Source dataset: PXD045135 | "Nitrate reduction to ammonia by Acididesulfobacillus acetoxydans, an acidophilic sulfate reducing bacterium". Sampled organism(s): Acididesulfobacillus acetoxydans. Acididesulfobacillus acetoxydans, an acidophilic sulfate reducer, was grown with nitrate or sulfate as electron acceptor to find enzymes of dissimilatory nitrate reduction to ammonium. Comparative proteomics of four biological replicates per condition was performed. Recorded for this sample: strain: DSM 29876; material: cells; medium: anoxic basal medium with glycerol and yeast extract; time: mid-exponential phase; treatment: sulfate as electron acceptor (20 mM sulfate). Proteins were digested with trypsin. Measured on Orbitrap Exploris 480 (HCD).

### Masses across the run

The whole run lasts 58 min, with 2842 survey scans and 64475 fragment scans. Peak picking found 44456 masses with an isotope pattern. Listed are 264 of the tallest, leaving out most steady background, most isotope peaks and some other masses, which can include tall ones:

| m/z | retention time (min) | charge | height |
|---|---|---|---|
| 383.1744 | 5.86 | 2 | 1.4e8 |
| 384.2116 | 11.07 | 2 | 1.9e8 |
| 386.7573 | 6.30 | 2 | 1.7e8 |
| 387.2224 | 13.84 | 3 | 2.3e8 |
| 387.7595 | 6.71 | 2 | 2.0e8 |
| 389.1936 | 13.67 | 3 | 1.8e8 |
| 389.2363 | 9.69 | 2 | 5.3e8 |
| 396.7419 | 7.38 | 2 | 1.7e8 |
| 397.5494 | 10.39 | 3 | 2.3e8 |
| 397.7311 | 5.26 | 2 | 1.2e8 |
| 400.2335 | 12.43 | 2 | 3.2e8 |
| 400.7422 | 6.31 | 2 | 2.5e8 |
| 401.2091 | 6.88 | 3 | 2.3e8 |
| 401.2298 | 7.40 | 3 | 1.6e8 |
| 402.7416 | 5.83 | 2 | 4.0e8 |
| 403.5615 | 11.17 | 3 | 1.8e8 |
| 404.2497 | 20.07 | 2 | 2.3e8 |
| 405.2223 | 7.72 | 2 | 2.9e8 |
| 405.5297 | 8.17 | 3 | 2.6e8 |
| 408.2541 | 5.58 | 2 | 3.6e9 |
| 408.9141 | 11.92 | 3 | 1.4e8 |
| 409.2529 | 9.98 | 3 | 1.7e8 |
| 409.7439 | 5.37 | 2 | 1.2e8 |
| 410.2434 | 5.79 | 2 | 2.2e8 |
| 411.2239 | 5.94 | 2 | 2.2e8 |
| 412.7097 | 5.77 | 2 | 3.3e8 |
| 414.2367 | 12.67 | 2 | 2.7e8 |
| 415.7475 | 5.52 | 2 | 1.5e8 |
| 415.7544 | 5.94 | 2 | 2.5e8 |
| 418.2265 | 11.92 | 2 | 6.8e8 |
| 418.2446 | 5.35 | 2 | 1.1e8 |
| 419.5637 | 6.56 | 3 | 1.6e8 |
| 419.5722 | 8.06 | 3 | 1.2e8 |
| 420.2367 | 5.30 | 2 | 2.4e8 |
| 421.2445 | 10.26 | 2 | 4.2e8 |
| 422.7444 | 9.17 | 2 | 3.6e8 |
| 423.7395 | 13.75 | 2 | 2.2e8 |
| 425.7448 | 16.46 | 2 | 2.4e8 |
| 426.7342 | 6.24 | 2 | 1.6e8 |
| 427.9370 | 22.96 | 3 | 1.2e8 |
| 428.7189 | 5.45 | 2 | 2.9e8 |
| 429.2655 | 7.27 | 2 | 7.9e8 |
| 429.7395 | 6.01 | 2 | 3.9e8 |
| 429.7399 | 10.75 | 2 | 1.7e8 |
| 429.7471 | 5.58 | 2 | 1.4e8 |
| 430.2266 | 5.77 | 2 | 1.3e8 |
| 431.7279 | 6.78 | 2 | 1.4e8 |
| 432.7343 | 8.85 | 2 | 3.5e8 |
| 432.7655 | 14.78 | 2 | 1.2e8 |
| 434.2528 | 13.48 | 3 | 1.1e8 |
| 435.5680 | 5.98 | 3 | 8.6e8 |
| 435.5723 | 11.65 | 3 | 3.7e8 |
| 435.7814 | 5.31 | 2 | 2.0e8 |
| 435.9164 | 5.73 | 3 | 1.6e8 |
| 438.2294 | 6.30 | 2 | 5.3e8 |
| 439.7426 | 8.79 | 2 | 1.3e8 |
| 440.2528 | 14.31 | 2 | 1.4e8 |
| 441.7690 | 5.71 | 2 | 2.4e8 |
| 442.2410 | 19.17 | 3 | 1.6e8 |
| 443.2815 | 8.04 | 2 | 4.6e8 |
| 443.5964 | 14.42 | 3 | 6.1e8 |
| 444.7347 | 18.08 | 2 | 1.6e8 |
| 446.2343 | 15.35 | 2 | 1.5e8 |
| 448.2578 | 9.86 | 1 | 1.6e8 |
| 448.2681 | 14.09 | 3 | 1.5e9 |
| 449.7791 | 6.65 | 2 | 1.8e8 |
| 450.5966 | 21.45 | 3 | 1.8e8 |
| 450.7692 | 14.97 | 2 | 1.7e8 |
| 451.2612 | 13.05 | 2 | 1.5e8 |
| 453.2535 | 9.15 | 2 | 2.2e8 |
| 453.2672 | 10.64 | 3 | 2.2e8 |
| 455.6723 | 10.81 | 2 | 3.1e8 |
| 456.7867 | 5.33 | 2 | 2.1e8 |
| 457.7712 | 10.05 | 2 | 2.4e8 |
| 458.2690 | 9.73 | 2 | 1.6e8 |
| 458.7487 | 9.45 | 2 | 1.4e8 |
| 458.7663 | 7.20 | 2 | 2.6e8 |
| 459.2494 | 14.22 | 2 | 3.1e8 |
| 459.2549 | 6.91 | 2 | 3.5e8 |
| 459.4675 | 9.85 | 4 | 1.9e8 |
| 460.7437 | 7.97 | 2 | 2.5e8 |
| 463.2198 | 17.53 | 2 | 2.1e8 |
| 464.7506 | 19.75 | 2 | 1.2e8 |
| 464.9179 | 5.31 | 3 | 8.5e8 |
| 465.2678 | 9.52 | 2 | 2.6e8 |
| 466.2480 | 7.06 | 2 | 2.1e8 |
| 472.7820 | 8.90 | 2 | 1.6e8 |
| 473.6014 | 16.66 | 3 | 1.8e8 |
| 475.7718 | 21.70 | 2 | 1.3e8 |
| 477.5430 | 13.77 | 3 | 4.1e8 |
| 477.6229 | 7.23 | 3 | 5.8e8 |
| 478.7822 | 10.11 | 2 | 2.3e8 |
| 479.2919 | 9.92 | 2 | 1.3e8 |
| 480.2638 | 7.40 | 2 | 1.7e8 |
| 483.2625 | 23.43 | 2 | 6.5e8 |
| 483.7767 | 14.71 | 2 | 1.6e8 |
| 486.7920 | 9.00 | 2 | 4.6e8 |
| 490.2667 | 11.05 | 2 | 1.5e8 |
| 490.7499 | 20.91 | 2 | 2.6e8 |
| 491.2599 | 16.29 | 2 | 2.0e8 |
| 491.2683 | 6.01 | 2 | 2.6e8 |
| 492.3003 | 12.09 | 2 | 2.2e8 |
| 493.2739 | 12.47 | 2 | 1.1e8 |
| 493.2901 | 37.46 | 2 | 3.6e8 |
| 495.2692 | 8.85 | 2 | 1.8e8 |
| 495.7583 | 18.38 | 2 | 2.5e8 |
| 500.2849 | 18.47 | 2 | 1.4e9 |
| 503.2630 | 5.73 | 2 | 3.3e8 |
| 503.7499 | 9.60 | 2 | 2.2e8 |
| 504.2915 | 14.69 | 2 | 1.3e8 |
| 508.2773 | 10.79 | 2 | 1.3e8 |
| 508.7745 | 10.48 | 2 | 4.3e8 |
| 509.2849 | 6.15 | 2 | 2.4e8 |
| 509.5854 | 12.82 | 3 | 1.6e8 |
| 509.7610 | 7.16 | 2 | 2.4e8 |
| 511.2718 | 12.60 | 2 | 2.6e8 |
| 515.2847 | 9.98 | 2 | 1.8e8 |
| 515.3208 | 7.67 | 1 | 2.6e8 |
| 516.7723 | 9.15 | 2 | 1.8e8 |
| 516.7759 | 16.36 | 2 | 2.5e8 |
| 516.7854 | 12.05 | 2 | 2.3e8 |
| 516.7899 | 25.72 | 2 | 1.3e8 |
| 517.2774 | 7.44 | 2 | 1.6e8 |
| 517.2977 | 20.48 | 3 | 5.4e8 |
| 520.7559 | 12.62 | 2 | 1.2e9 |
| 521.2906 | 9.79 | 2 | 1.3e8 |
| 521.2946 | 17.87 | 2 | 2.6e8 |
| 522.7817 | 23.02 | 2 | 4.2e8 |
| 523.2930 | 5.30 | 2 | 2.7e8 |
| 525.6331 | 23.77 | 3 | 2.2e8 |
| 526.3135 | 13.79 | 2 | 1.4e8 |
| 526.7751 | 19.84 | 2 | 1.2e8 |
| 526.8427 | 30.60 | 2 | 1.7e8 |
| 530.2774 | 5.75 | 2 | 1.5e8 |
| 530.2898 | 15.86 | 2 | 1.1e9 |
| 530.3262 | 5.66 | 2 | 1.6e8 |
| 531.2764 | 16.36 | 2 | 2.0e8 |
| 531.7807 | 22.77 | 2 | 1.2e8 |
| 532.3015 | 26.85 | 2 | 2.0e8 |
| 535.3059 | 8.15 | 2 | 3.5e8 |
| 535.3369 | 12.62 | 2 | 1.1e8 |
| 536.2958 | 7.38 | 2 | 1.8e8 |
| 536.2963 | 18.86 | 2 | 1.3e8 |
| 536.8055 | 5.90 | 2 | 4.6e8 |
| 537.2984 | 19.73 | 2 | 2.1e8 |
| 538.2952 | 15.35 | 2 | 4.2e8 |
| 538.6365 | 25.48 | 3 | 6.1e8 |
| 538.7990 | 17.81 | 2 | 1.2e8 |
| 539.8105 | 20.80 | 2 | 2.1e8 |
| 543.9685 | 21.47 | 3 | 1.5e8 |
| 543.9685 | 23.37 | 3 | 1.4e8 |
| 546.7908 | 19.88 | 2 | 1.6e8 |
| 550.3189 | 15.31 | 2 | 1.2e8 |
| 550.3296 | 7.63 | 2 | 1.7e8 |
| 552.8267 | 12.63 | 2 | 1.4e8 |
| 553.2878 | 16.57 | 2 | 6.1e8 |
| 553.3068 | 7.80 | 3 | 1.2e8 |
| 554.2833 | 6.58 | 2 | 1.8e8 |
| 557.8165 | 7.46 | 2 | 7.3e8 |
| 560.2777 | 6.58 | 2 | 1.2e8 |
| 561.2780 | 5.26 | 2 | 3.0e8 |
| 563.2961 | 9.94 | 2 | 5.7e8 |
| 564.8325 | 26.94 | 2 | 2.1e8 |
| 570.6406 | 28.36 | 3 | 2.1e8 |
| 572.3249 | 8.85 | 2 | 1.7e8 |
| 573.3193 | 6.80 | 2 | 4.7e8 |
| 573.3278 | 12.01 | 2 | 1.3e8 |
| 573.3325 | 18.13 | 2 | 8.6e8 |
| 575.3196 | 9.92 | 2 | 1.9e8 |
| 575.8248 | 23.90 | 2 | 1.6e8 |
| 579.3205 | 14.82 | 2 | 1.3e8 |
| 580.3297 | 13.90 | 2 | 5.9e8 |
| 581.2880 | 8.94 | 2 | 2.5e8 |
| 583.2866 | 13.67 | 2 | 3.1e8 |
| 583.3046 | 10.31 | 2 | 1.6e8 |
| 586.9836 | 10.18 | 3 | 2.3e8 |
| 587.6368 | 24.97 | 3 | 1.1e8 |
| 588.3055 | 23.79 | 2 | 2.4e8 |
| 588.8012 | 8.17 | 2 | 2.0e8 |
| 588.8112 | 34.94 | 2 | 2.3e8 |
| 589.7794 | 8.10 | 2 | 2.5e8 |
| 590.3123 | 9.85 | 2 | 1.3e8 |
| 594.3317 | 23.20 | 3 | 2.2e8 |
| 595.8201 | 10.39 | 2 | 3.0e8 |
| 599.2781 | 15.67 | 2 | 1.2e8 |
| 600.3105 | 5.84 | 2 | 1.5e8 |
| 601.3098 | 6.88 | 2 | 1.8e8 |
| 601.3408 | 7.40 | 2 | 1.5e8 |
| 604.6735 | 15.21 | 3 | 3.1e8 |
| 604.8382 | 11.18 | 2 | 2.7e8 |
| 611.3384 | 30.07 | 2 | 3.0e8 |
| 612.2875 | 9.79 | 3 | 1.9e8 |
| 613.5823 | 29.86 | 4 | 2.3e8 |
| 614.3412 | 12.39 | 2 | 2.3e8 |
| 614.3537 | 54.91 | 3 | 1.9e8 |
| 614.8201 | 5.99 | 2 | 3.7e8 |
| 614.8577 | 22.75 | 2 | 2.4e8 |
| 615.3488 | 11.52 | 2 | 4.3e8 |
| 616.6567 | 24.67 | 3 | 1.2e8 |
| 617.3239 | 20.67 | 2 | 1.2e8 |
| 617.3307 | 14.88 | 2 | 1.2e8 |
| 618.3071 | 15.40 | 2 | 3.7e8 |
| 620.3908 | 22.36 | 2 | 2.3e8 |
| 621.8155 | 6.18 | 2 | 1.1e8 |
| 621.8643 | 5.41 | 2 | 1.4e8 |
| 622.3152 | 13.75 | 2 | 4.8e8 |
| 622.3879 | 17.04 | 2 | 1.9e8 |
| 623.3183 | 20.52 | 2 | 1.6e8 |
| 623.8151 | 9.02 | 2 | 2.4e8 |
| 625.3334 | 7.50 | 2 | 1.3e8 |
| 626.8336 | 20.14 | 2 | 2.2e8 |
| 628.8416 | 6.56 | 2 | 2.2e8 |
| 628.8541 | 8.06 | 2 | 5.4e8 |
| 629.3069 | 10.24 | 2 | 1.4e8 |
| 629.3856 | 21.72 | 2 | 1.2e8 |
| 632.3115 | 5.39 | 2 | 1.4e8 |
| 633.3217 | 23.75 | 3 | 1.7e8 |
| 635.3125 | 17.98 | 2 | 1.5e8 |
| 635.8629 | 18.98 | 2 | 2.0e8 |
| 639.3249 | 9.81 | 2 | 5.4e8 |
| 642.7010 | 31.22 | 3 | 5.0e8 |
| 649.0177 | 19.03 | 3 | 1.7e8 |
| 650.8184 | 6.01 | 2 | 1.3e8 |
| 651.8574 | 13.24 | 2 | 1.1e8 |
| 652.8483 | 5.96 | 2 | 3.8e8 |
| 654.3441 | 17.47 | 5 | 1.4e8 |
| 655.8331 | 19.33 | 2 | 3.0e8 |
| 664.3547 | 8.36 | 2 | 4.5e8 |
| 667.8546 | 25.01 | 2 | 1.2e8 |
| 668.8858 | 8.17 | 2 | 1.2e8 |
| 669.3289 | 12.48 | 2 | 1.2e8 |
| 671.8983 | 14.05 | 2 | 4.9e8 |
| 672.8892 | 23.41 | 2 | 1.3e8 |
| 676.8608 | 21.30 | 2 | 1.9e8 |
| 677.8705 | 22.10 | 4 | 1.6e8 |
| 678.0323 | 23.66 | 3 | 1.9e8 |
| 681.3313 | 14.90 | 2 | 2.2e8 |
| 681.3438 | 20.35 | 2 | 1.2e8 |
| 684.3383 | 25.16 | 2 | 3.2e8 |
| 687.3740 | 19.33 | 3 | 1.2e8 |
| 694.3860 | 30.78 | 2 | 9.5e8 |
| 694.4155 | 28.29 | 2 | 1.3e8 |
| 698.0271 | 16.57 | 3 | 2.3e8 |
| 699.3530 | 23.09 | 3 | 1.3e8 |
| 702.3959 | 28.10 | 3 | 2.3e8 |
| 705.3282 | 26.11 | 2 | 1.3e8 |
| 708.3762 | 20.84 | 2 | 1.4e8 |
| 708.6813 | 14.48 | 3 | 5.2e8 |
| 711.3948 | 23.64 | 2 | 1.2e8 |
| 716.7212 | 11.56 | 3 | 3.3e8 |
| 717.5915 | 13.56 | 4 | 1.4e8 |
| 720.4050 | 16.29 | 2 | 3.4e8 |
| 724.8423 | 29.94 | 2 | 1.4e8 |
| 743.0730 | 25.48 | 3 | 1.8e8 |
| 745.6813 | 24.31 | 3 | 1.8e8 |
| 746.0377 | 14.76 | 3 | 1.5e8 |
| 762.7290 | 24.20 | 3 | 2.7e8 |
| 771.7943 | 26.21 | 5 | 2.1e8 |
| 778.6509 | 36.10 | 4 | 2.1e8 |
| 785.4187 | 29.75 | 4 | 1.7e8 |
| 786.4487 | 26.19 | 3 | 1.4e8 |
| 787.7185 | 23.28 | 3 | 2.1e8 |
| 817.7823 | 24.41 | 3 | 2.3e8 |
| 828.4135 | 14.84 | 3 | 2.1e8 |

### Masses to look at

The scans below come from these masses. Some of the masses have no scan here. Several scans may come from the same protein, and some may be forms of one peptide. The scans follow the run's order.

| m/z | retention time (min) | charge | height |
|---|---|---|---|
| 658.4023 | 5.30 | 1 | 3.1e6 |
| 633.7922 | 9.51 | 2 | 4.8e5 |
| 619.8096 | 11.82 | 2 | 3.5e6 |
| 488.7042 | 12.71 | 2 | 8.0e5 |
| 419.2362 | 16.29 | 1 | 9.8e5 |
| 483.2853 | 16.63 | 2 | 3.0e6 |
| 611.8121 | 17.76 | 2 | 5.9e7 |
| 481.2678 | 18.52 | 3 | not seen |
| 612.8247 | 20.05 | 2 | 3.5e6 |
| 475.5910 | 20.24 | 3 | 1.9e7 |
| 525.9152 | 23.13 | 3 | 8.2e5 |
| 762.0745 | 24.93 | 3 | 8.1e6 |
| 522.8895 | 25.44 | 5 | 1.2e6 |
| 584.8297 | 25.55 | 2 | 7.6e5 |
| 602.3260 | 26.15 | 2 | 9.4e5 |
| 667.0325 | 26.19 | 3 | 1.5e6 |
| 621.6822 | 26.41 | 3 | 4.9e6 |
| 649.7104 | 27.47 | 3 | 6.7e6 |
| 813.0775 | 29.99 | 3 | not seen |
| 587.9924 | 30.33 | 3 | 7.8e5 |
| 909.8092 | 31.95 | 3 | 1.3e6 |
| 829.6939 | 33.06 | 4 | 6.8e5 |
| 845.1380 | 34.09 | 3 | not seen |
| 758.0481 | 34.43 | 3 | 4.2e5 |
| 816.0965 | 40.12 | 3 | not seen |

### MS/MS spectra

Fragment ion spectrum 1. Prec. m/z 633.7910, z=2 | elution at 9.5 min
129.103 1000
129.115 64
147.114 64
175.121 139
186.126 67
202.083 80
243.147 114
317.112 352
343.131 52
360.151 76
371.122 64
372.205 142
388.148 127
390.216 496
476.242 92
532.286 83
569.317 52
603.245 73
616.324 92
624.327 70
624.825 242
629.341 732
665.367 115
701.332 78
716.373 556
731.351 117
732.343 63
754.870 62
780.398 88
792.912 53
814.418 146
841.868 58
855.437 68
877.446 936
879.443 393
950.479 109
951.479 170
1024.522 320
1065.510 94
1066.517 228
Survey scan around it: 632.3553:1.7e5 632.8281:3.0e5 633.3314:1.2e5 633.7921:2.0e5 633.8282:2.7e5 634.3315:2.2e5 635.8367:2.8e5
Labelled peaks: y1 +R (175.121), y6 (532.286), y7 +P (629.341), y8 +S (716.373), y9 +Y (879.443), y10 +A (950.479), y11 +D (1065.510), b2 +SN (202.083), b3 +D (317.112), b4 +A (388.148), b4-17 (371.122), Imm-R (129.115)
Suggested sequence: SNDAYSPGGVSGR (99%)

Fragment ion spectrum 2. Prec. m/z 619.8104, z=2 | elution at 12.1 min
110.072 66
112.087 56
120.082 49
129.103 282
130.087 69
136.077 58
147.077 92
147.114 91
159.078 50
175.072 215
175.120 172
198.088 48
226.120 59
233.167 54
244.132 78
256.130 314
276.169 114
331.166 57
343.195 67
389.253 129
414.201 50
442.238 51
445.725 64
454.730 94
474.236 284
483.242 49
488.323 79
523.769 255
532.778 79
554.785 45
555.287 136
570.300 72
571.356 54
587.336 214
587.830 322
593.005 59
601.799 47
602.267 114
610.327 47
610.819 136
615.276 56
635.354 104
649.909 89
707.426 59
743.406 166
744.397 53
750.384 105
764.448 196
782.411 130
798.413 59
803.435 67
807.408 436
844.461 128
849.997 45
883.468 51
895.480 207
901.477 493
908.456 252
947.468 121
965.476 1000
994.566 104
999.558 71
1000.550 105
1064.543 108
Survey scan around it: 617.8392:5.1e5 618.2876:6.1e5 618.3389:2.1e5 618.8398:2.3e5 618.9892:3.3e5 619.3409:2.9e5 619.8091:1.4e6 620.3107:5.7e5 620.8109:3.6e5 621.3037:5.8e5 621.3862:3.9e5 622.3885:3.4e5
Labelled peaks: y1 +R (175.120), y2 +T (276.169), y3 +L (389.253), y4 +V (488.323), y5 +M(+15.99) (635.354), y6 +D (750.384), y7 +G (807.408), y8 +T (908.456), y8^2 (454.730), y9 +G (965.476), y9^2 (483.242), y10 +V (1064.543), y10^2 (532.778), b2 +SS (175.072), b4 +VG (331.166), y5-64 (571.356), y7-64 (743.406), y8-64 (844.461), y8-18^2 (445.725), y9-64 (901.477), y9-18 (947.468), y9-18^2 (474.236), y10-64 (1000.550), y10-18^2 (523.769), b3-18 (256.130), b5-18 (414.201), a2 (147.077), internal GT (159.078), internal SVG-18 (226.120), internal SVG (244.132), Imm-R-17 (112.087)
Suggested sequence: SSVGTGDM(+15.99)VLTR (99%)

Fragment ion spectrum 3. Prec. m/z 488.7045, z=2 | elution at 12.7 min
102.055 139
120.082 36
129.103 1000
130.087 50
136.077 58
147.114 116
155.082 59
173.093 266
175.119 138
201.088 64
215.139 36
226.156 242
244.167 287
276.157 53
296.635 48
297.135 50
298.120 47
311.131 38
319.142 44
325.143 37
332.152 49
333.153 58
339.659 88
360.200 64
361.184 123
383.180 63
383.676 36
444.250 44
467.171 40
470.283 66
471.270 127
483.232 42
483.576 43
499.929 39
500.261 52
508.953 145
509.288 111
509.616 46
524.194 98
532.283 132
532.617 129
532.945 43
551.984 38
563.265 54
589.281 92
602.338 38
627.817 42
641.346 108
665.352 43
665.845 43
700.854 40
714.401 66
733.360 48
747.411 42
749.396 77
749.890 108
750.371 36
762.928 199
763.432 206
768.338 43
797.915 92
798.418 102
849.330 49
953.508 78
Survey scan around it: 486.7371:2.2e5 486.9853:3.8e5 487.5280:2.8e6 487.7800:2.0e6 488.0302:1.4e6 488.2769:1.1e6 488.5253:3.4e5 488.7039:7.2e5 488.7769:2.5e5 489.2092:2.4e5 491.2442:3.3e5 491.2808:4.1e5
Labelled peaks: none made
Suggested sequence: unassigned

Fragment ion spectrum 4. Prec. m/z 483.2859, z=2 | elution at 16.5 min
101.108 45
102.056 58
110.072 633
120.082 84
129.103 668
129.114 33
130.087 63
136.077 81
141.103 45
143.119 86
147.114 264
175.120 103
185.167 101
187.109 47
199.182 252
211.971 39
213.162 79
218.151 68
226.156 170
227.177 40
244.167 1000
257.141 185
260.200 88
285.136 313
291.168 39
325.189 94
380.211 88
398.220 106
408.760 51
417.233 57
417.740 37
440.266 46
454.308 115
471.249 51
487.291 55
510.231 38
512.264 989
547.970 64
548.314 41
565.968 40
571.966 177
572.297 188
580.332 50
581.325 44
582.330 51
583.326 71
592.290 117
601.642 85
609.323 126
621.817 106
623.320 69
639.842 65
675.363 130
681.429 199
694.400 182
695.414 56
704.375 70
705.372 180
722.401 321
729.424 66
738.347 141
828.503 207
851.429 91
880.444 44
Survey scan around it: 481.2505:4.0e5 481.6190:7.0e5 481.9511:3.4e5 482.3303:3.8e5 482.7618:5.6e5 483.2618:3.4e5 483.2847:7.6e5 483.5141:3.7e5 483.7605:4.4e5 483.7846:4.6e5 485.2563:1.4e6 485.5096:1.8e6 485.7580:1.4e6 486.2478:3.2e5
Labelled peaks: y1 +K (147.114), y2 +P (244.167), y4 +PL (454.308), y6 +LN (681.429), y7 +F (828.503), b2 +HF (285.136), b3 +L (398.220), b4 +N (512.264), b5 +P (609.323), b6 +L (722.401), y1-18 (129.103), y1-17 (130.087), y2-18 (226.156), b3-18 (380.211), b5-17 (592.290), b6-17 (705.372), a2 (257.141), a5 (581.325), internal LNP (325.189), Imm-K (101.108), Imm-H (110.072), Imm-F (120.082)
Suggested sequence: HFLNPLPK (99%)

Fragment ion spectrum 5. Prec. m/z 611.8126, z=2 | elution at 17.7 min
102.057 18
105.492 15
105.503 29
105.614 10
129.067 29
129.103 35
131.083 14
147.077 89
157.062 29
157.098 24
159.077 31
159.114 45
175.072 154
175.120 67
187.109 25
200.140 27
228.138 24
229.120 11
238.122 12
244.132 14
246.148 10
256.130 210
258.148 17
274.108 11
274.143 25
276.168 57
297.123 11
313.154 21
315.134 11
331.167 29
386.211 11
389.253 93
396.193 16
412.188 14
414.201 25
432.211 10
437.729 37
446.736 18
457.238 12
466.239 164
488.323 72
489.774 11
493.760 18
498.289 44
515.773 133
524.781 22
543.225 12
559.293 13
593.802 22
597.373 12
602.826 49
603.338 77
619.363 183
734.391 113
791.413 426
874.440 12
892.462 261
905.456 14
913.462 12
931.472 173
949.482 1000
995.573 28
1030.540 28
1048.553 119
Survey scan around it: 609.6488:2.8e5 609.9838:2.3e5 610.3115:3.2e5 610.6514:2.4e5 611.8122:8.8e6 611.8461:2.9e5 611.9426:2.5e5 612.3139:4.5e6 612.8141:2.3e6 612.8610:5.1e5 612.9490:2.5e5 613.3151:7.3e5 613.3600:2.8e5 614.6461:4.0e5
Against scan 2, this peptide measures about 16.00 Da lighter. Shared peaks include that scan's b2, b4, y1, y2, y3 and y4. Moved by the same mass, divided by the ion's charge: that scan's y5 to 619.363, y6 to 734.391, y7 to 791.413, y8 to 892.462, y8^2 to 446.736.
Labelled peaks: y1 +R (175.120), y2 +T (276.168), y3 +L (389.253), y4 +V (488.323), y5 +M (619.363), y6 +D (734.391), y7 +G (791.413), y8 +T (892.462), y8^2 (446.736), y9 +G (949.482), y10 +V (1048.553), y10^2 (524.781), b2 +SS (175.072), b3 +V (274.143), b4 +G (331.167), b5 +T (432.211), y8-18^2 (437.729), y9-18 (931.472), y9-18^2 (466.239), y10-18 (1030.540), y10-18^2 (515.773), y11-18^2 (559.293), b2-18 (157.062), b3-18 (256.130), b4-18 (313.154), b5-18 (414.201), a2 (147.077), a3 (246.148), internal VG-28 (129.103), internal GT-28 (131.083), internal VG (157.098), internal GT (159.077), internal SV-28 (159.114), internal SV (187.109), internal SVG (244.132), internal VGT (258.148)
Suggested sequence: SSVGTGDMVLTR (99%)

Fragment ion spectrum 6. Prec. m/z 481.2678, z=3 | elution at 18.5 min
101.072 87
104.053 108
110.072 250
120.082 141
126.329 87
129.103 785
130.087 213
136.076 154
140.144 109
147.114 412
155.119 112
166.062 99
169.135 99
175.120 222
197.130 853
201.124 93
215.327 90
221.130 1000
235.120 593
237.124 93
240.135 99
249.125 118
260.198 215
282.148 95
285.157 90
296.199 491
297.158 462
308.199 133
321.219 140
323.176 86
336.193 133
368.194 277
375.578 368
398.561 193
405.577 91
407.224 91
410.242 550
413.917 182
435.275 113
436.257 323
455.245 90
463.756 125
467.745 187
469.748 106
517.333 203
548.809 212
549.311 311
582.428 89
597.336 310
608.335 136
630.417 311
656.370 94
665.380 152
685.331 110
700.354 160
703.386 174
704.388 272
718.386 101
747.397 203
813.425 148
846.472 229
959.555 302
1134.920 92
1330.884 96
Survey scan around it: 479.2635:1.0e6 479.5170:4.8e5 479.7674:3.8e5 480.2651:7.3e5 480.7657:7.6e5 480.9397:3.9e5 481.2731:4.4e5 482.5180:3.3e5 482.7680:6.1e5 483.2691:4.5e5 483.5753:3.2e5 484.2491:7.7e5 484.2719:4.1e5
Labelled peaks: y1 +K (147.114), y2 +L (260.198), y6 (747.397), y7 +V (846.472), y8 +L (959.555), y9^2 +H (548.809), y10^2 +P (597.336), y10^3 (398.561), b2 +TF (249.125), y1-18 (129.103), y1-17 (130.087), a2 (221.130), Imm-H (110.072), Imm-F (120.082)
Suggested sequence: TFPHLVTDRDLK (99%)
Further peaks fit a co-eluting peptide: IDRENGKISLGLK, charge 3, m/z 481.62; its peaks: y5 (517.333), y6 (630.417), b6 (685.331), b7 (813.425)

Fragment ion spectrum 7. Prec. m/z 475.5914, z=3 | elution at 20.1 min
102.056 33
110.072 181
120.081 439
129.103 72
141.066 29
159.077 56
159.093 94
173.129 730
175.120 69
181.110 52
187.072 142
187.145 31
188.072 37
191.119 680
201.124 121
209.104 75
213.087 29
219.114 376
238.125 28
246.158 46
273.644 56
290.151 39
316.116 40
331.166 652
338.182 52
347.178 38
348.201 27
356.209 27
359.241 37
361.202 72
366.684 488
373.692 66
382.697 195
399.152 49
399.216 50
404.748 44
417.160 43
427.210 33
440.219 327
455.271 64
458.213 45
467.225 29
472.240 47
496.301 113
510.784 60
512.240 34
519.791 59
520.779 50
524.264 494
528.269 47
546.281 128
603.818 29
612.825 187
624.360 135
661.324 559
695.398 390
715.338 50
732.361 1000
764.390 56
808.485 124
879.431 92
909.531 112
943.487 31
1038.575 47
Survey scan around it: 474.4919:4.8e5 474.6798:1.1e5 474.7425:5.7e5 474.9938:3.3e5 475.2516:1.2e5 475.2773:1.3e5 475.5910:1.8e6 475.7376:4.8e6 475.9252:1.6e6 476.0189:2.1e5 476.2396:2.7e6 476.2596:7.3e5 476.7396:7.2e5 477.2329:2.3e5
Labelled peaks: y1 +R (175.120), y2 +A (246.158), y3 +L (359.241), y4 +H (496.301), y5 +Q (624.360), y6 +A (695.398), y6^2 (348.201), y7 +I (808.485), y7^2 (404.748), y8 +T (909.531), y8^2 (455.271), y9 +E (1038.575), y9^2 (519.791), y11^2 +GE (612.825), b2 +SL (201.124), y9-18^2 (510.784), y11-18^2 (603.818), a2 (173.129), internal GEE (316.116), Imm-E (102.056), Imm-H (110.072)
Suggested sequence: SLGEETIAQHLAR (99%)
Further peaks fit a co-eluting peptide: AFAHYRW, charge 2, m/z 475.74; its peaks: b2 (219.114), b3 (290.151), y2 (361.202), b4 (427.210), y3 (524.264), y4 (661.324), y5 (732.361), y6 (879.431)

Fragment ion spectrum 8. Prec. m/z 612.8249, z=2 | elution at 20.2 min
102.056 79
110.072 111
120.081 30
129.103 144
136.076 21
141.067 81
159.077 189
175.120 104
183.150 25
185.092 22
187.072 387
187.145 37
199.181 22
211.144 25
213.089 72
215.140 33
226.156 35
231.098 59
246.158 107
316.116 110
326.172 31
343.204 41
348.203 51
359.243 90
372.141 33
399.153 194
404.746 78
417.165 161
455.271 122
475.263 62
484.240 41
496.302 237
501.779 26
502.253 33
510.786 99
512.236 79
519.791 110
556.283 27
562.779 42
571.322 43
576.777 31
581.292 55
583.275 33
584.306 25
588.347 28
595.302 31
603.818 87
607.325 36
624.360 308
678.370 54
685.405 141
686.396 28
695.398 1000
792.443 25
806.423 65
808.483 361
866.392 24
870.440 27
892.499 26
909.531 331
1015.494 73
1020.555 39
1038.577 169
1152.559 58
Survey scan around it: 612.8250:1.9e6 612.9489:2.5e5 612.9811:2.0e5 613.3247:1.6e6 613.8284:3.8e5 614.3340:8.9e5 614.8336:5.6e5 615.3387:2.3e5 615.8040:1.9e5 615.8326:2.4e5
Against scan 7, this peptide measures about 200.12 Da lighter. The peaks in common include scan 7's y6, y6^2, y7, y7^2, y8, y8^2, y9 and y9^2.
Labelled peaks: y1 +R (175.120), y2 +A (246.158), y3 +L (359.243), y4 +H (496.302), y5 +Q (624.360), y6 +A (695.398), y6^2 (348.203), y7 +I (808.483), y7^2 (404.746), y8 +T (909.531), y8^2 (455.271), y9 +E (1038.577), y9^2 (519.791), y10^2 +E (584.306), b2 +GE (187.072), b3 +E (316.116), b4 +T (417.165), y6-17 (678.370), y8-17 (892.499), y9-18 (1020.555), y9-18^2 (510.786), b4-18 (399.153), b5-18 (512.236), b6-18 (583.275), a2 (159.077), precursor-18^2 (603.818), internal TI-28 (187.145), internal ET-18 (213.089), internal TI (215.140), internal ET (231.098), Imm-E (102.056), Imm-H (110.072)
Suggested sequence: GEETIAQHLAR (99%)

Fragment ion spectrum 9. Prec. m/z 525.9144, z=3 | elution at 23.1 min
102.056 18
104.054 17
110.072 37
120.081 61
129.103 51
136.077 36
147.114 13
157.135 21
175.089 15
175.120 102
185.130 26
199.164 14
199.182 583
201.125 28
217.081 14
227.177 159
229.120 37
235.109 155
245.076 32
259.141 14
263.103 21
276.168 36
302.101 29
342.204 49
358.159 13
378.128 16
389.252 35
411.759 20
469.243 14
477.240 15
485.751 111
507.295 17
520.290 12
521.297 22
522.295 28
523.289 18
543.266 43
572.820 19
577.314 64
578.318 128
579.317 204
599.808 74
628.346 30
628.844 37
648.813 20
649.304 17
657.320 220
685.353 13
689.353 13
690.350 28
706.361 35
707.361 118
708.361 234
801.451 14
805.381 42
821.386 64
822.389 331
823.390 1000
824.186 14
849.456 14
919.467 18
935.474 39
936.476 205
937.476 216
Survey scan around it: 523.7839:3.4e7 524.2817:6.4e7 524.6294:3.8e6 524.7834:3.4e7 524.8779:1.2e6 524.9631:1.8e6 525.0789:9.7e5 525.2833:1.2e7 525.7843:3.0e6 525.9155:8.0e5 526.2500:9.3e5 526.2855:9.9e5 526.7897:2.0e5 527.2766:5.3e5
Labelled peaks: y1 +R (175.120), y5 (685.353), y7^2 +ER (485.751), y8^2 +D (543.266), y9^2 +L (599.808), y10^2 +D (657.320), b2 +DF (263.103), b3 +D (378.128), y7-17^2 (477.240), y10-17^2 (648.813), a2 (235.109), Imm-E (102.056), Imm-M (104.054), Imm-H (110.072), Imm-F (120.081)
Suggested sequence: DFDLDEREMLHR (99%)

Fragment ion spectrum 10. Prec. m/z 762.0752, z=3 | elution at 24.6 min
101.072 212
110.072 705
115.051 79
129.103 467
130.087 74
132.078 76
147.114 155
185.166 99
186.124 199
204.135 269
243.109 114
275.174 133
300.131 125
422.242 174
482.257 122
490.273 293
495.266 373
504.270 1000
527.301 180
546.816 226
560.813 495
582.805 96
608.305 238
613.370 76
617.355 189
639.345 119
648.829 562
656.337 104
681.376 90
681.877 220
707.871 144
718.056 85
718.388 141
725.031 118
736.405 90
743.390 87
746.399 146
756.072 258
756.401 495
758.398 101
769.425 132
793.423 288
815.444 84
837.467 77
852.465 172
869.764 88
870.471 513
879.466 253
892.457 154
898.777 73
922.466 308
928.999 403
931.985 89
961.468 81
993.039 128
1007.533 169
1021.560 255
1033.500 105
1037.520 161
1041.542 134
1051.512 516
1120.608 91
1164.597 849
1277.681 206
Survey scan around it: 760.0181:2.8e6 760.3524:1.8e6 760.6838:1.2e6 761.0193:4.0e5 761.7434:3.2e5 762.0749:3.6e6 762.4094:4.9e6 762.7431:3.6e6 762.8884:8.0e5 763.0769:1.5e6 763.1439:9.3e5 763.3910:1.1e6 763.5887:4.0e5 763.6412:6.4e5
Labelled peaks: y1 +K (147.114), y2 +G (204.135), y3 +A (275.174), y4 +F (422.242), y6 +GE (608.305), y7 +K (736.405), y8 +G (793.423), y9 +E (922.466), y10 +E (1051.512), y11 +L (1164.597), y11^2 (582.805), y12 +I (1277.681), y12^2 (639.345), y13^2 +H (707.871), y14^2 +T (758.398), y16^2 +EI (879.466), y17^2 +V (928.999), y18^2 +K (993.039), y19^2 +G (1021.560), y19^3 (681.376), b2 +GG (115.051), b3 +Q (243.109), b4 +G (300.131), b6 +KV (527.301), b7 +E (656.337), b8 +I (769.425), b9 +T (870.471), b10 +H (1007.533), b10^2 (504.270), b11 +I (1120.608), b11^2 (560.813), b12^2 +L (617.355), b13^2 +E (681.877), b14^2 +E (746.399), b18^2 (931.985), y1-18 (129.103), y1-17 (130.087), y2-18 (186.124), y7-18 (718.388), y10-18 (1033.500), b9-18 (852.465), b10-18^2 (495.266), precursor-18^3 (756.072), precursor-17^3 (756.401), Imm-Q (101.072), Imm-H (110.072)
Suggested sequence: GGQGKVEITHILEEGKGEFAGK (99%)

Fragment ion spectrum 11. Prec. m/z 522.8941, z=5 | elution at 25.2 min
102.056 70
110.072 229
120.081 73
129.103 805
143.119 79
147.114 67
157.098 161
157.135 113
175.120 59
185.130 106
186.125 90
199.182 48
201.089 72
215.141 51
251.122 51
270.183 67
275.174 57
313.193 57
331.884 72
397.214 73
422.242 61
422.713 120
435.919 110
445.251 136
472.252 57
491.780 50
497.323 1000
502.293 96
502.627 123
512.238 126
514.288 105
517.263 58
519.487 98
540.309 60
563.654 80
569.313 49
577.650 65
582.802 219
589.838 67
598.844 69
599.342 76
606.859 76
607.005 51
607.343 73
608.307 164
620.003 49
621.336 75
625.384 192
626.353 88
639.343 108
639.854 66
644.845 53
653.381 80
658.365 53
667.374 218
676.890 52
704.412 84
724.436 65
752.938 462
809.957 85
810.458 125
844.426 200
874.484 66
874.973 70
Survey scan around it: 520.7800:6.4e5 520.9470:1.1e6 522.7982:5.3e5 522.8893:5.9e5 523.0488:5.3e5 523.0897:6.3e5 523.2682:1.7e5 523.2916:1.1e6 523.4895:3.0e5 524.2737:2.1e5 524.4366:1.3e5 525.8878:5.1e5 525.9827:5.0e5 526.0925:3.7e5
Against scan 10, the neutral mass is about 326.23 Da heavier. Shared peaks include that scan's y1, y3, y4, y6, y11^2 and y12^2. Shifted by that mass, divided by the ion's charge: scan 10's b10^2 to 667.374 (b13^2 here).
Labelled peaks: y1 +K (147.114), y3 +AG (275.174), y4 +F (422.242), y6 +GE (608.307), y8^2 +GK (397.214), y11^2 +LEE (582.802), y12^2 +I (639.343), y13^3 +H (472.252), b6 (569.313), b10^2 (491.780), b12^2 +IT (598.844), b13^2 +H (667.374), b13^3 (445.251), b16^3 +ILE (563.654), y1-18 (129.103), y2-18 (186.125), b12-18^2 (589.838), b13-18^2 (658.365), a2 (143.119), precursor-17^5 (519.487), Imm-E (102.056), Imm-H (110.072), Imm-F (120.081), b12^2 M+1 (599.342)
Suggested sequence: GLRGGQGKVEITHILEEGKGEFAGK (90%)

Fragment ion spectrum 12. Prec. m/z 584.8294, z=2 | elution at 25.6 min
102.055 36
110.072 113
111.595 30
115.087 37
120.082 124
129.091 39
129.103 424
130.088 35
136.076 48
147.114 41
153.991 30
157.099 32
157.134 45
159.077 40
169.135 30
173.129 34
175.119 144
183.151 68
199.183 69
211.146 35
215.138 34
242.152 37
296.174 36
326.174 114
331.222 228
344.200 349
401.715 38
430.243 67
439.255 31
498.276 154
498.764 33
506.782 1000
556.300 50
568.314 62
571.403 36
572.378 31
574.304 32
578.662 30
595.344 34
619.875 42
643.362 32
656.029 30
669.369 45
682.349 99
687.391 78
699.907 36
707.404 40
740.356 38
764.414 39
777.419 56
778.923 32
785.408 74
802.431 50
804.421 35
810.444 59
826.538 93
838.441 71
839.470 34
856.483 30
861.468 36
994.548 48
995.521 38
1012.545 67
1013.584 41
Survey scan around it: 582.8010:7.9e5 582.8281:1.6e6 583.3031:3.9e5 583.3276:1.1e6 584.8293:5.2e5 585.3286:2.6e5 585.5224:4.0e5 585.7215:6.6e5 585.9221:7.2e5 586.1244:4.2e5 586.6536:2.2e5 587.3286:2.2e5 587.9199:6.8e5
Labelled peaks: y1 +R (175.119), y2 +R (331.222), y5 +GAD (574.304), y6 +L (687.391), y6^2 (344.200), y7 +D (802.431), y7^2 (401.715), y9 +PI (1012.545), y9^2 (506.782), b2 +GV (157.099), b6 (595.344), b9 +GAD (838.441), b10 +R (994.548), y5-18 (556.300), y6-18 (669.369), y9-17 (995.521), y9-17^2 (498.276), a2 (129.103), a9 (810.444), internal PI-28 (183.151), internal PI (211.146), internal LGA (242.152), internal PID (326.174), internal PIDL (439.255)
Suggested sequence: GVPIDLGADRR (98%)

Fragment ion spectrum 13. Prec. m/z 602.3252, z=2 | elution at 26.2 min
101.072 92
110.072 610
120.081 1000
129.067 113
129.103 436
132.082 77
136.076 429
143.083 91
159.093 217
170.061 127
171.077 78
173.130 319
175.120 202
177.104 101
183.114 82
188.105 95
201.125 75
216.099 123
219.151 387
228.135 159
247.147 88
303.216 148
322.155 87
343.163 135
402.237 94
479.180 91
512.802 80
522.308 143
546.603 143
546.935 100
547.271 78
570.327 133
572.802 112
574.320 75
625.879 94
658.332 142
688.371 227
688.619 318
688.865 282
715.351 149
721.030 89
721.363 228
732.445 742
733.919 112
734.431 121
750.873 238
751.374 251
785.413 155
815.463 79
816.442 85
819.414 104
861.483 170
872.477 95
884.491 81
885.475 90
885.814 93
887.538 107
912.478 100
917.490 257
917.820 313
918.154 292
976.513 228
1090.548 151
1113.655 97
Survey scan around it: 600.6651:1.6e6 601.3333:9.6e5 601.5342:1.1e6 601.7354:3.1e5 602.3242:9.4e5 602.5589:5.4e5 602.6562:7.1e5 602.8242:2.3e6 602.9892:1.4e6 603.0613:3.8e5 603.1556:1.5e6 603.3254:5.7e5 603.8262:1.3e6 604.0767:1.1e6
Labelled peaks: y1 +R (175.120), y4 +AYL (522.308), y6 +PI (732.445), y7 +E (861.483), y8 +D (976.513), y9 +N (1090.548), b2 +LN (228.135), b3 +D (343.163), Imm-Y (136.076)
Suggested sequence: LNDEPIAYLR (99%)

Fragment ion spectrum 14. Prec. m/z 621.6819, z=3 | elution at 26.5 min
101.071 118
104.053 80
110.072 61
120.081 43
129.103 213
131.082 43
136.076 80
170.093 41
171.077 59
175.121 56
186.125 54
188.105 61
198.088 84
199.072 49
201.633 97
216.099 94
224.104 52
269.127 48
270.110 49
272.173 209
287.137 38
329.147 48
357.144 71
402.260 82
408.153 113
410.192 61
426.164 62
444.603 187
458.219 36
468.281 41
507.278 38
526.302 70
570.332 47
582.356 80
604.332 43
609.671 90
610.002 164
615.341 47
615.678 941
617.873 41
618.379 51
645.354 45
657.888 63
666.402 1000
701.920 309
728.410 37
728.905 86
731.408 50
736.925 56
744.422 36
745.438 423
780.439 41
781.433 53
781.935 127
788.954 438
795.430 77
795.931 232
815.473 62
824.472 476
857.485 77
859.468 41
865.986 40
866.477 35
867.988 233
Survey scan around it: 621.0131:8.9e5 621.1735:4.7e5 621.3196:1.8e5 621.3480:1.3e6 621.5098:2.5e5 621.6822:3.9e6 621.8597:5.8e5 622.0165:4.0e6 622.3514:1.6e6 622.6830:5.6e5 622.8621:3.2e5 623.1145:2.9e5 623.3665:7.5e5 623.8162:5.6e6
Labelled peaks: y1 +R (175.121), y3 +RA (402.260), y3^2 (201.633), y10^2 (582.356), y11^2 +A (617.873), y12^2 +P (666.402), y13^2 +A (701.920), y14^2 +S (745.438), y15^2 +S (788.954), y15^3 (526.302), y16^2 +A (824.472), y17^2 +S (867.988), b2 +QS (216.099), b3 +A (287.137), y12-17^2 (657.888), y14-17^2 (736.925), y15-17^2 (780.439), y16-18^2 (815.473), y17-17^2 (859.468), b2-18 (198.088), b2-17 (199.072), b3-18 (269.127), b3-17 (270.110), b4-17 (357.144), b9-18^2 (410.192), a1 (101.071), a2 (188.105), precursor-18^3 (615.678), Imm-H (110.072), y11^2 M+1 (618.379)
Suggested sequence: QSASSAPAHLLAVIDRAR (99%)

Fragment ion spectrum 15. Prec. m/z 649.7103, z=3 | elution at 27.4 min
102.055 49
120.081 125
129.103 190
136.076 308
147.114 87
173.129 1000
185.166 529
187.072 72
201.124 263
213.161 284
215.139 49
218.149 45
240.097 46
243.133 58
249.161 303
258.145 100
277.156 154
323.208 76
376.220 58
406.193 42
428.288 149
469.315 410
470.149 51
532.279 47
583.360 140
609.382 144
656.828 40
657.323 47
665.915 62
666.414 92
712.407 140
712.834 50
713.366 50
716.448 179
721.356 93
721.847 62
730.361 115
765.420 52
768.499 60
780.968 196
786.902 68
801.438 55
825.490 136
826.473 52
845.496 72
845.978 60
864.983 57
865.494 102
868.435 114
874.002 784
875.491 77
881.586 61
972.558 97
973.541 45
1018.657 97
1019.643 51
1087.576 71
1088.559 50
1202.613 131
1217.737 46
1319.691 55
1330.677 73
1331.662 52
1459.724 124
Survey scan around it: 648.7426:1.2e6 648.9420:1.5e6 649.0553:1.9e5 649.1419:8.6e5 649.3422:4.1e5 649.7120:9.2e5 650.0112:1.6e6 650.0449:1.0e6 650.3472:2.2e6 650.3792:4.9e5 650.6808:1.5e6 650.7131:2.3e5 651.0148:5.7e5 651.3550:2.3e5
Relative to scan 7, this peptide measures about 522.36 Da heavier. The peaks in common include that scan's b2. Moved by the same mass, divided by the ion's charge: scan 7's y2 to 768.499 (y7 here), y3 to 881.586 (y8 here), y4 to 1018.657 (y9 here), y6 to 1217.737 (y11 here), y6^2 to 609.382 (y11^2 here).
Labelled peaks: y1 +K (147.114), y2 +A (218.149), y4 +PL (428.288), y7 +ARI (768.499), y8 +L (881.586), y9 +H (1018.657), y11 +AQ (1217.737), y11^2 (609.382), y12^2 +I (665.915), y13^2 +T (716.448), y14^2 +E (780.968), y15^2 +E (845.496), y16^2 +G (874.002), b2 +SL (201.124), b3 +G (258.145), b7 (730.361), b16^2 (865.494), y1-18 (129.103), y16-18^2 (864.983), a2 (173.129), internal GE (187.072), internal TI (215.139), Imm-E (102.055), y12^2 M+1 (666.414)
Suggested sequence: SLGEETIAQHLARIPLAK (99%)
Further peaks fit a co-eluting peptide: VLYIEQDDFLENPPKK, charge 3, m/z 650.01; its peaks: b2 (213.161), y4 (469.315), y5 (583.360), y6 (712.407), y7 (825.490), y8 (972.558), y9 (1087.576), y10 (1202.613), y11 (1330.677)

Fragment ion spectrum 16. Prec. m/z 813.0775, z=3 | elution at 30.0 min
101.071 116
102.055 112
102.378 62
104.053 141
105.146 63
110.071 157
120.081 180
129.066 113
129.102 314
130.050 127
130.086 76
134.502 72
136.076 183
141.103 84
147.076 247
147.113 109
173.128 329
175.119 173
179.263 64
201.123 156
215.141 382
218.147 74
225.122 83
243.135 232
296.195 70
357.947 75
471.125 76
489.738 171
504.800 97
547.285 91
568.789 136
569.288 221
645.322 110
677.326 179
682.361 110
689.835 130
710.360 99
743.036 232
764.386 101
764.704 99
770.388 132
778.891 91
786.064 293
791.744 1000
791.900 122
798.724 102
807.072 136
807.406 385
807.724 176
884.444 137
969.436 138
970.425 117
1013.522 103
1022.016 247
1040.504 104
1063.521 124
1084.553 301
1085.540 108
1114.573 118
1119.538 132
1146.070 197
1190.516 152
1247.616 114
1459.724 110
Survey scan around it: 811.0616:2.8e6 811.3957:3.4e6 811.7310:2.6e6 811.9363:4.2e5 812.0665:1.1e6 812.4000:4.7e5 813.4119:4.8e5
Labelled peaks: y1 +Q (147.076), y8^2 (489.738), y11^2 +FLD (677.326), b2 +TV (201.123), b9 (1084.553), b12 +FLD (1459.724), b17^2 (1022.016), b19^2 +TM(+15.99) (1146.070), y1-18 (129.066), y1-17 (130.050), b17-17^2 (1013.522), a2 (173.128), precursor-64^3 (791.744), precursor-18^3 (807.072), precursor-17^3 (807.406), Imm-Q (101.071), Imm-E (102.055), Imm-M (104.053), Imm-F (120.081)
Suggested sequence: TVEIREIQDFLDKRSPDTM(+15.99)Q (90%)

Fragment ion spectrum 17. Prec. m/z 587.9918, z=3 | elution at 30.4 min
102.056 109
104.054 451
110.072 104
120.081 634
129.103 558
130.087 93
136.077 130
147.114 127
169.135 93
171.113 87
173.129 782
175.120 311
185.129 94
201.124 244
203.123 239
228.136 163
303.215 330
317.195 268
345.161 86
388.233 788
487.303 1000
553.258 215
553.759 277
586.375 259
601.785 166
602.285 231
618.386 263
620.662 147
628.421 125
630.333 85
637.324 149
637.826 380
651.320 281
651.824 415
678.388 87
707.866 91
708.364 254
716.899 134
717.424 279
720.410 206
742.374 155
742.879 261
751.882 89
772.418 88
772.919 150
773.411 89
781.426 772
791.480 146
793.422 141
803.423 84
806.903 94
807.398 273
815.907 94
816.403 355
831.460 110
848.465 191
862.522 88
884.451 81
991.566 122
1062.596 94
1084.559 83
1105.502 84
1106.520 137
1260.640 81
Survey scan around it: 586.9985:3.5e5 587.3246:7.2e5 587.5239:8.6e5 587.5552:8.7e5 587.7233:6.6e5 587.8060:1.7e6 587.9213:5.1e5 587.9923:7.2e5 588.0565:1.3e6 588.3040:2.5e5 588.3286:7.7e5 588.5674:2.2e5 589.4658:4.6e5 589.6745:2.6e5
Labelled peaks: y1 +R (175.120), y2 +K (303.215), y5 +FLD (678.388), y6 +D (793.422), y11^2 (716.899), y12^2 +E (781.426), b2 +TV (201.124), b9 (1084.559), y12-18^2 (772.418), y12-17^2 (772.919), a2 (173.129), Imm-E (102.056), Imm-F (120.081)
Suggested sequence: TVEIREIQDFLDKR (90%)
Further peaks fit a co-eluting peptide: MVNIAMHGHNPVLSEMVVAAAR, charge 4, m/z 587.55; its peaks: y3 (317.195), b3 (345.161), y4 (388.233), y5 (487.303), b10 (1105.502)

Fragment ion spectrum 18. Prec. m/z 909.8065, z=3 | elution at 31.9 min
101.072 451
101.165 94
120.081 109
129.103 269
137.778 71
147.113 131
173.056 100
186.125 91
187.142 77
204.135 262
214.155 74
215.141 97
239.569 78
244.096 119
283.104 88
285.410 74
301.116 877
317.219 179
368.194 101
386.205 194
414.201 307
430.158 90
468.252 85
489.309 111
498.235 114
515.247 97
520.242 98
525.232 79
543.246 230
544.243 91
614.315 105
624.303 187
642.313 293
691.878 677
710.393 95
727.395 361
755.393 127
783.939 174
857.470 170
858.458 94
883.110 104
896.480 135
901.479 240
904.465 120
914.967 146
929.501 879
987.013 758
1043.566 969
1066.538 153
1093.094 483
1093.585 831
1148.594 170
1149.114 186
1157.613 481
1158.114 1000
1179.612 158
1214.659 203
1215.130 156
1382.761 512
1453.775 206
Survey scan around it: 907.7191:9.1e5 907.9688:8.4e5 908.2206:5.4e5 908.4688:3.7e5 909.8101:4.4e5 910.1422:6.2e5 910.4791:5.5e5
Labelled peaks: y1 +K (147.113), y2 +G (204.135), y3 +L (317.219), y5 +TA (489.309), y14 (1382.761), y14^2 (691.878), y15 +A (1453.775), y15^2 (727.395), y16^2 +L (783.939), y17^2 +F (857.470), y19^2 +GS (929.501), y20^2 +D (987.013), y21^2 +L (1043.566), y22^2 +V (1093.094), y23^2 +E (1157.613), b2 +GD (173.056), b3 +Q (301.116), b4 +I (414.201), b5 +E (543.246), b6 +V (642.313), b7 +L (755.393), y1-18 (129.103), y2-18 (186.125), y23-18^2 (1148.594), y23-17^2 (1149.114), b3-18 (283.104), b5-18 (525.232), b6-18 (624.303), a4 (386.205), a5 (515.247), a6 (614.315), internal DQ (244.096), Imm-Q (101.072), Imm-F (120.081), y23^2 M+1 (1158.114)
Suggested sequence: GDQIEVLDGSFLAPGSRPNGEVTALGK (99%)

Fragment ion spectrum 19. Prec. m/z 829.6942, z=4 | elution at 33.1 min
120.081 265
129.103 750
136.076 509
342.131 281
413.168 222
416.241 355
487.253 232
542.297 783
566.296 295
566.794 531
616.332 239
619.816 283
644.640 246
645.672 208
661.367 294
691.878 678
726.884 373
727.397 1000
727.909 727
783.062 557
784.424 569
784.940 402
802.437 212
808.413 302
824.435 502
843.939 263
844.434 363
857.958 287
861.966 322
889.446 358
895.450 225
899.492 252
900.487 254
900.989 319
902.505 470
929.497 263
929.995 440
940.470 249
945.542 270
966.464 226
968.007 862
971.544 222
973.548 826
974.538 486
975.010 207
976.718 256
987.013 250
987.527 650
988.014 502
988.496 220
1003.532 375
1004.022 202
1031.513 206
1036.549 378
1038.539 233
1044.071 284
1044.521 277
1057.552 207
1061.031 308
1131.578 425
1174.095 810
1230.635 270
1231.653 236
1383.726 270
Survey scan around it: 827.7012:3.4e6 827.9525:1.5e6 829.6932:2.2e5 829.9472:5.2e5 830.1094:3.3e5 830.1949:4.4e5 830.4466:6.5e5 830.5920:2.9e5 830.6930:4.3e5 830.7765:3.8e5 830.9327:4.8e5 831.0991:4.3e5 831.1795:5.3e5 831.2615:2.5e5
Against scan 18, this peptide measures about 588.35 Da heavier. Shared peaks include that scan's y14^2, y15^2, y19^2 and y20^2. Moved by the same mass: that scan's b3 to 889.446 (b8 here), b5 to 1131.578 (b10 here).
Labelled peaks: y14^2 (691.878), y15^2 +A (727.397), y18^2 +SFL (900.989), y19^2 +G (929.497), y20^2 +D (987.013), b8 (889.446), b10 +IE (1131.578), b10^2 (566.296), b11 +V (1230.635), b20^2 (1044.521), y1-18 (129.103), Imm-F (120.081), Imm-Y (136.076), y19^2 M+1 (929.995)
Suggested sequence: YGVLRGDQIEVLDGSFLAPGSRPNGEVTALGK (90%)

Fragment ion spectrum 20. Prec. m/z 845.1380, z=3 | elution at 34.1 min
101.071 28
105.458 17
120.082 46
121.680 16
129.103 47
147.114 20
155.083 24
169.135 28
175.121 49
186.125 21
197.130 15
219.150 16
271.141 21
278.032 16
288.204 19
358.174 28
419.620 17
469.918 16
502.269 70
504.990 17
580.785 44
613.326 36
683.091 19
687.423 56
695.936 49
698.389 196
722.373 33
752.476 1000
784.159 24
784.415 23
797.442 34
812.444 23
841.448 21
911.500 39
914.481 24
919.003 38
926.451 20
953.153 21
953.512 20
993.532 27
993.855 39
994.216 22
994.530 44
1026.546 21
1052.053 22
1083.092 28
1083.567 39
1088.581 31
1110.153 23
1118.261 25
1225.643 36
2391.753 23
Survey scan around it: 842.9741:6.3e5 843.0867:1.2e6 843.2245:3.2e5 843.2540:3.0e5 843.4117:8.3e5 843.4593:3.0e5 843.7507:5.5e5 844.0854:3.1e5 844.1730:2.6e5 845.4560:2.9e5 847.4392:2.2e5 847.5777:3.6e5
Labelled peaks: y1 +R (175.121), y4 +PET (502.269), y6 +PV (698.389), y8 +NV (911.500), b10 (1225.643), b10^2 (613.326), Imm-Q (101.071)
Suggested sequence: LQRLGWQVEDLGNLNVPVPETR (90%)

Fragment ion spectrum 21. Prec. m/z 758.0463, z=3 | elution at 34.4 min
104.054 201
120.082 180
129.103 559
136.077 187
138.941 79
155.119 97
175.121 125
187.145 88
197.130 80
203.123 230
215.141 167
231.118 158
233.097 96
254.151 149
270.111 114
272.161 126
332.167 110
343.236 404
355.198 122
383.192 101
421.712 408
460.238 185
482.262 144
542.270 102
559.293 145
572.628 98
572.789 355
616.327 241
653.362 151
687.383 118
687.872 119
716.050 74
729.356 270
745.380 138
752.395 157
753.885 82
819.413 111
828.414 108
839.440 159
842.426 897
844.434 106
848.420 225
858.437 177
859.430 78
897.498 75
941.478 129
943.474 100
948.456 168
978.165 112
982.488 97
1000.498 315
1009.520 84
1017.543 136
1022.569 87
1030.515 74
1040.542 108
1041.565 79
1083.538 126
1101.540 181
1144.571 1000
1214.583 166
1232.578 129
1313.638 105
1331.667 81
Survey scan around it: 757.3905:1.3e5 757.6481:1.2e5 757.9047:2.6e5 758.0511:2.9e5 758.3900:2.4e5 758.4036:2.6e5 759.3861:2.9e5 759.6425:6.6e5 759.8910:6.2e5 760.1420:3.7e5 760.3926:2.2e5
Labelled peaks: y1 +R (175.121), y4 +GPM (460.238), y6 +GV (616.327), y7 +E (745.380), y8 +P (842.426), y8^2 (421.712), y9 +T (943.474), y10 +G (1000.498), y11 +T (1101.540), y12 +M (1232.578), y13 +V (1331.667), b2 +VM (231.118), b3 +T (332.167), b5 +LN (559.293), b8 +PGD (828.414), b9 +I (941.478), b10 +V (1040.542), y10-18 (982.488), y11-18 (1083.538), y12-18 (1214.583), y13-18 (1313.638), y17-18^2 (848.420), b5-17 (542.270), a2 (203.123), internal MT (233.097), internal VGP (254.151), internal PGD (270.111), internal PGDIV (482.262), Imm-M (104.054)
Suggested sequence: VMTLNPGDIVMTGTPEGVGPMR (99%)
Further peaks fit a co-eluting peptide: LTGVPVEEMLEAAR, charge 2, m/z 757.90; its peaks: b2 (215.141), b3 (272.161), y7 (819.413), y8 (948.456), y10 (1144.571)

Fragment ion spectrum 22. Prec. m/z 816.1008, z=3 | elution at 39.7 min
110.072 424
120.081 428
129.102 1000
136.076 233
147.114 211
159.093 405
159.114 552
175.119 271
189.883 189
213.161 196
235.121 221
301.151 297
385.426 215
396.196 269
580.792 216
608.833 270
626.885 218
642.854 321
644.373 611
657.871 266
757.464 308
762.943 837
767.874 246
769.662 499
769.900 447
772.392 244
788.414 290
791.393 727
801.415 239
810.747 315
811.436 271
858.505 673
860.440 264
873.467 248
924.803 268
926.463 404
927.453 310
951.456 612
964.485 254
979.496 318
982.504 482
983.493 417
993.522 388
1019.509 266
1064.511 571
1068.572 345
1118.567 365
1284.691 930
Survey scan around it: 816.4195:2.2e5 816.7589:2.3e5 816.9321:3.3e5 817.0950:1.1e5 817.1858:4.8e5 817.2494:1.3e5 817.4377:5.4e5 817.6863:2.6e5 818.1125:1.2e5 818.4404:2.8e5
Labelled peaks: none made
Suggested sequence: no confident match

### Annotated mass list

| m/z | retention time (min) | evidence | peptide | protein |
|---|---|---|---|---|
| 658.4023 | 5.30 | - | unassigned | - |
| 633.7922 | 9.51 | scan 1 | SNDAYSPGGVSGR | UPF0313 protein CPE1196 (A0A8S0WH78) |
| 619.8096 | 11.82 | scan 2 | SSVGTGDM(+15.99)VLTR | Cupin 2 conserved barrel domain protein (A0A8S0W3L0) |
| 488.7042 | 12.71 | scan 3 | unassigned | - |
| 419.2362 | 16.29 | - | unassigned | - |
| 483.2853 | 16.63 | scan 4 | HFLNPLPK | Fumarylacetoacetate (FAA) hydrolase family (A0A8S0W7S2) |
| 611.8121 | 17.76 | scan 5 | SSVGTGDMVLTR | Cupin 2 conserved barrel domain protein (A0A8S0W3L0) |
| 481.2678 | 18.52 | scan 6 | TFPHLVTDRDLK | 2-iminoacetate synthase (A0A8S0WLT5) |
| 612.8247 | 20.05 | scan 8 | GEETIAQHLAR | 2-iminoacetate synthase (A0A8S0WLT5) |
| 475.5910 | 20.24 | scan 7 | SLGEETIAQHLAR | 2-iminoacetate synthase (A0A8S0WLT5) |
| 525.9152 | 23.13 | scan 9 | DFDLDEREMLHR | Arginase (A0A8S0WWD5) |
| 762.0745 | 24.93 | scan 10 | GGQGKVEITHILEEGKGEFAGK | Cupin 2 conserved barrel domain protein (A0A8S0W3L0) |
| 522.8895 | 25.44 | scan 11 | GLRGGQGKVEITHILEEGKGEFAGK | Cupin 2 conserved barrel domain protein (A0A8S0W3L0) |
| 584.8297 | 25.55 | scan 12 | GVPIDLGADRR | Arginase (A0A8S0WWD5) |
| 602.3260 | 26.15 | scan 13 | LNDEPIAYLR | GntR bacterial regulatory protein HTH signature (A0A8S0X771) |
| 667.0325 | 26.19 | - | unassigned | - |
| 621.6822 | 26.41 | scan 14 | QSASSAPAHLLAVIDRAR | 2-iminoacetate synthase (A0A8S0WLT5) |
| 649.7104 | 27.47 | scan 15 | SLGEETIAQHLARIPLAK | 2-iminoacetate synthase (A0A8S0WLT5) |
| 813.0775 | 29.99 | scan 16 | TVEIREIQDFLDKRSPDTM(+15.99)Q | Uncharacterized protein (A0A8S0X3Q8) |
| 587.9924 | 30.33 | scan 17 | TVEIREIQDFLDKR | Uncharacterized protein (A0A8S0X3Q8) |
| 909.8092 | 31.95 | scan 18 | GDQIEVLDGSFLAPGSRPNGEVTALGK | Fumarylacetoacetate (FAA) hydrolase family (A0A8S0W7S2) |
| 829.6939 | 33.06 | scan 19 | YGVLRGDQIEVLDGSFLAPGSRPNGEVTALGK | Fumarylacetoacetate (FAA) hydrolase family (A0A8S0W7S2) |
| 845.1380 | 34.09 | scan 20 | LQRLGWQVEDLGNLNVPVPETR | Arginase (A0A8S0WWD5) |
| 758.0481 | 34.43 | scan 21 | VMTLNPGDIVMTGTPEGVGPMR | Fumarylacetoacetate (FAA) hydrolase family (A0A8S0W7S2) |
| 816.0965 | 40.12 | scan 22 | unassigned | - |

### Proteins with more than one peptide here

- Scans 2, 5, 10 and 11: 3 peptides of Cupin 2 conserved barrel domain protein (DEACI_2467, A0A8S0W3L0). These scans cover residues 19-43 and 86-97 of its 124 residues.
- Scans 4, 18, 19 and 21: 4 peptides of Fumarylacetoacetate (FAA) hydrolase family (DEACI_1397, A0A8S0W7S2). These scans cover residues 14-45, 195-202 and 210-231 of its 251 residues.
- Scans 6, 7, 8, 14 and 15: 5 peptides of 2-iminoacetate synthase (DEACI_0836, A0A8S0WLT5). These scans cover residues 66-83, 328-339 and 475-492 of its 513 residues.
- Scans 9, 12 and 20: 3 peptides of Arginase (DEACI_0853, A0A8S0WWD5). These scans cover residues 10-20, 38-59 and 177-188 of its 300 residues.
- Scans 16 and 17: 2 peptides of Uncharacterized protein (DEACI_0532, A0A8S0X3Q8). These scans cover residues 54-73 of its 73 residues.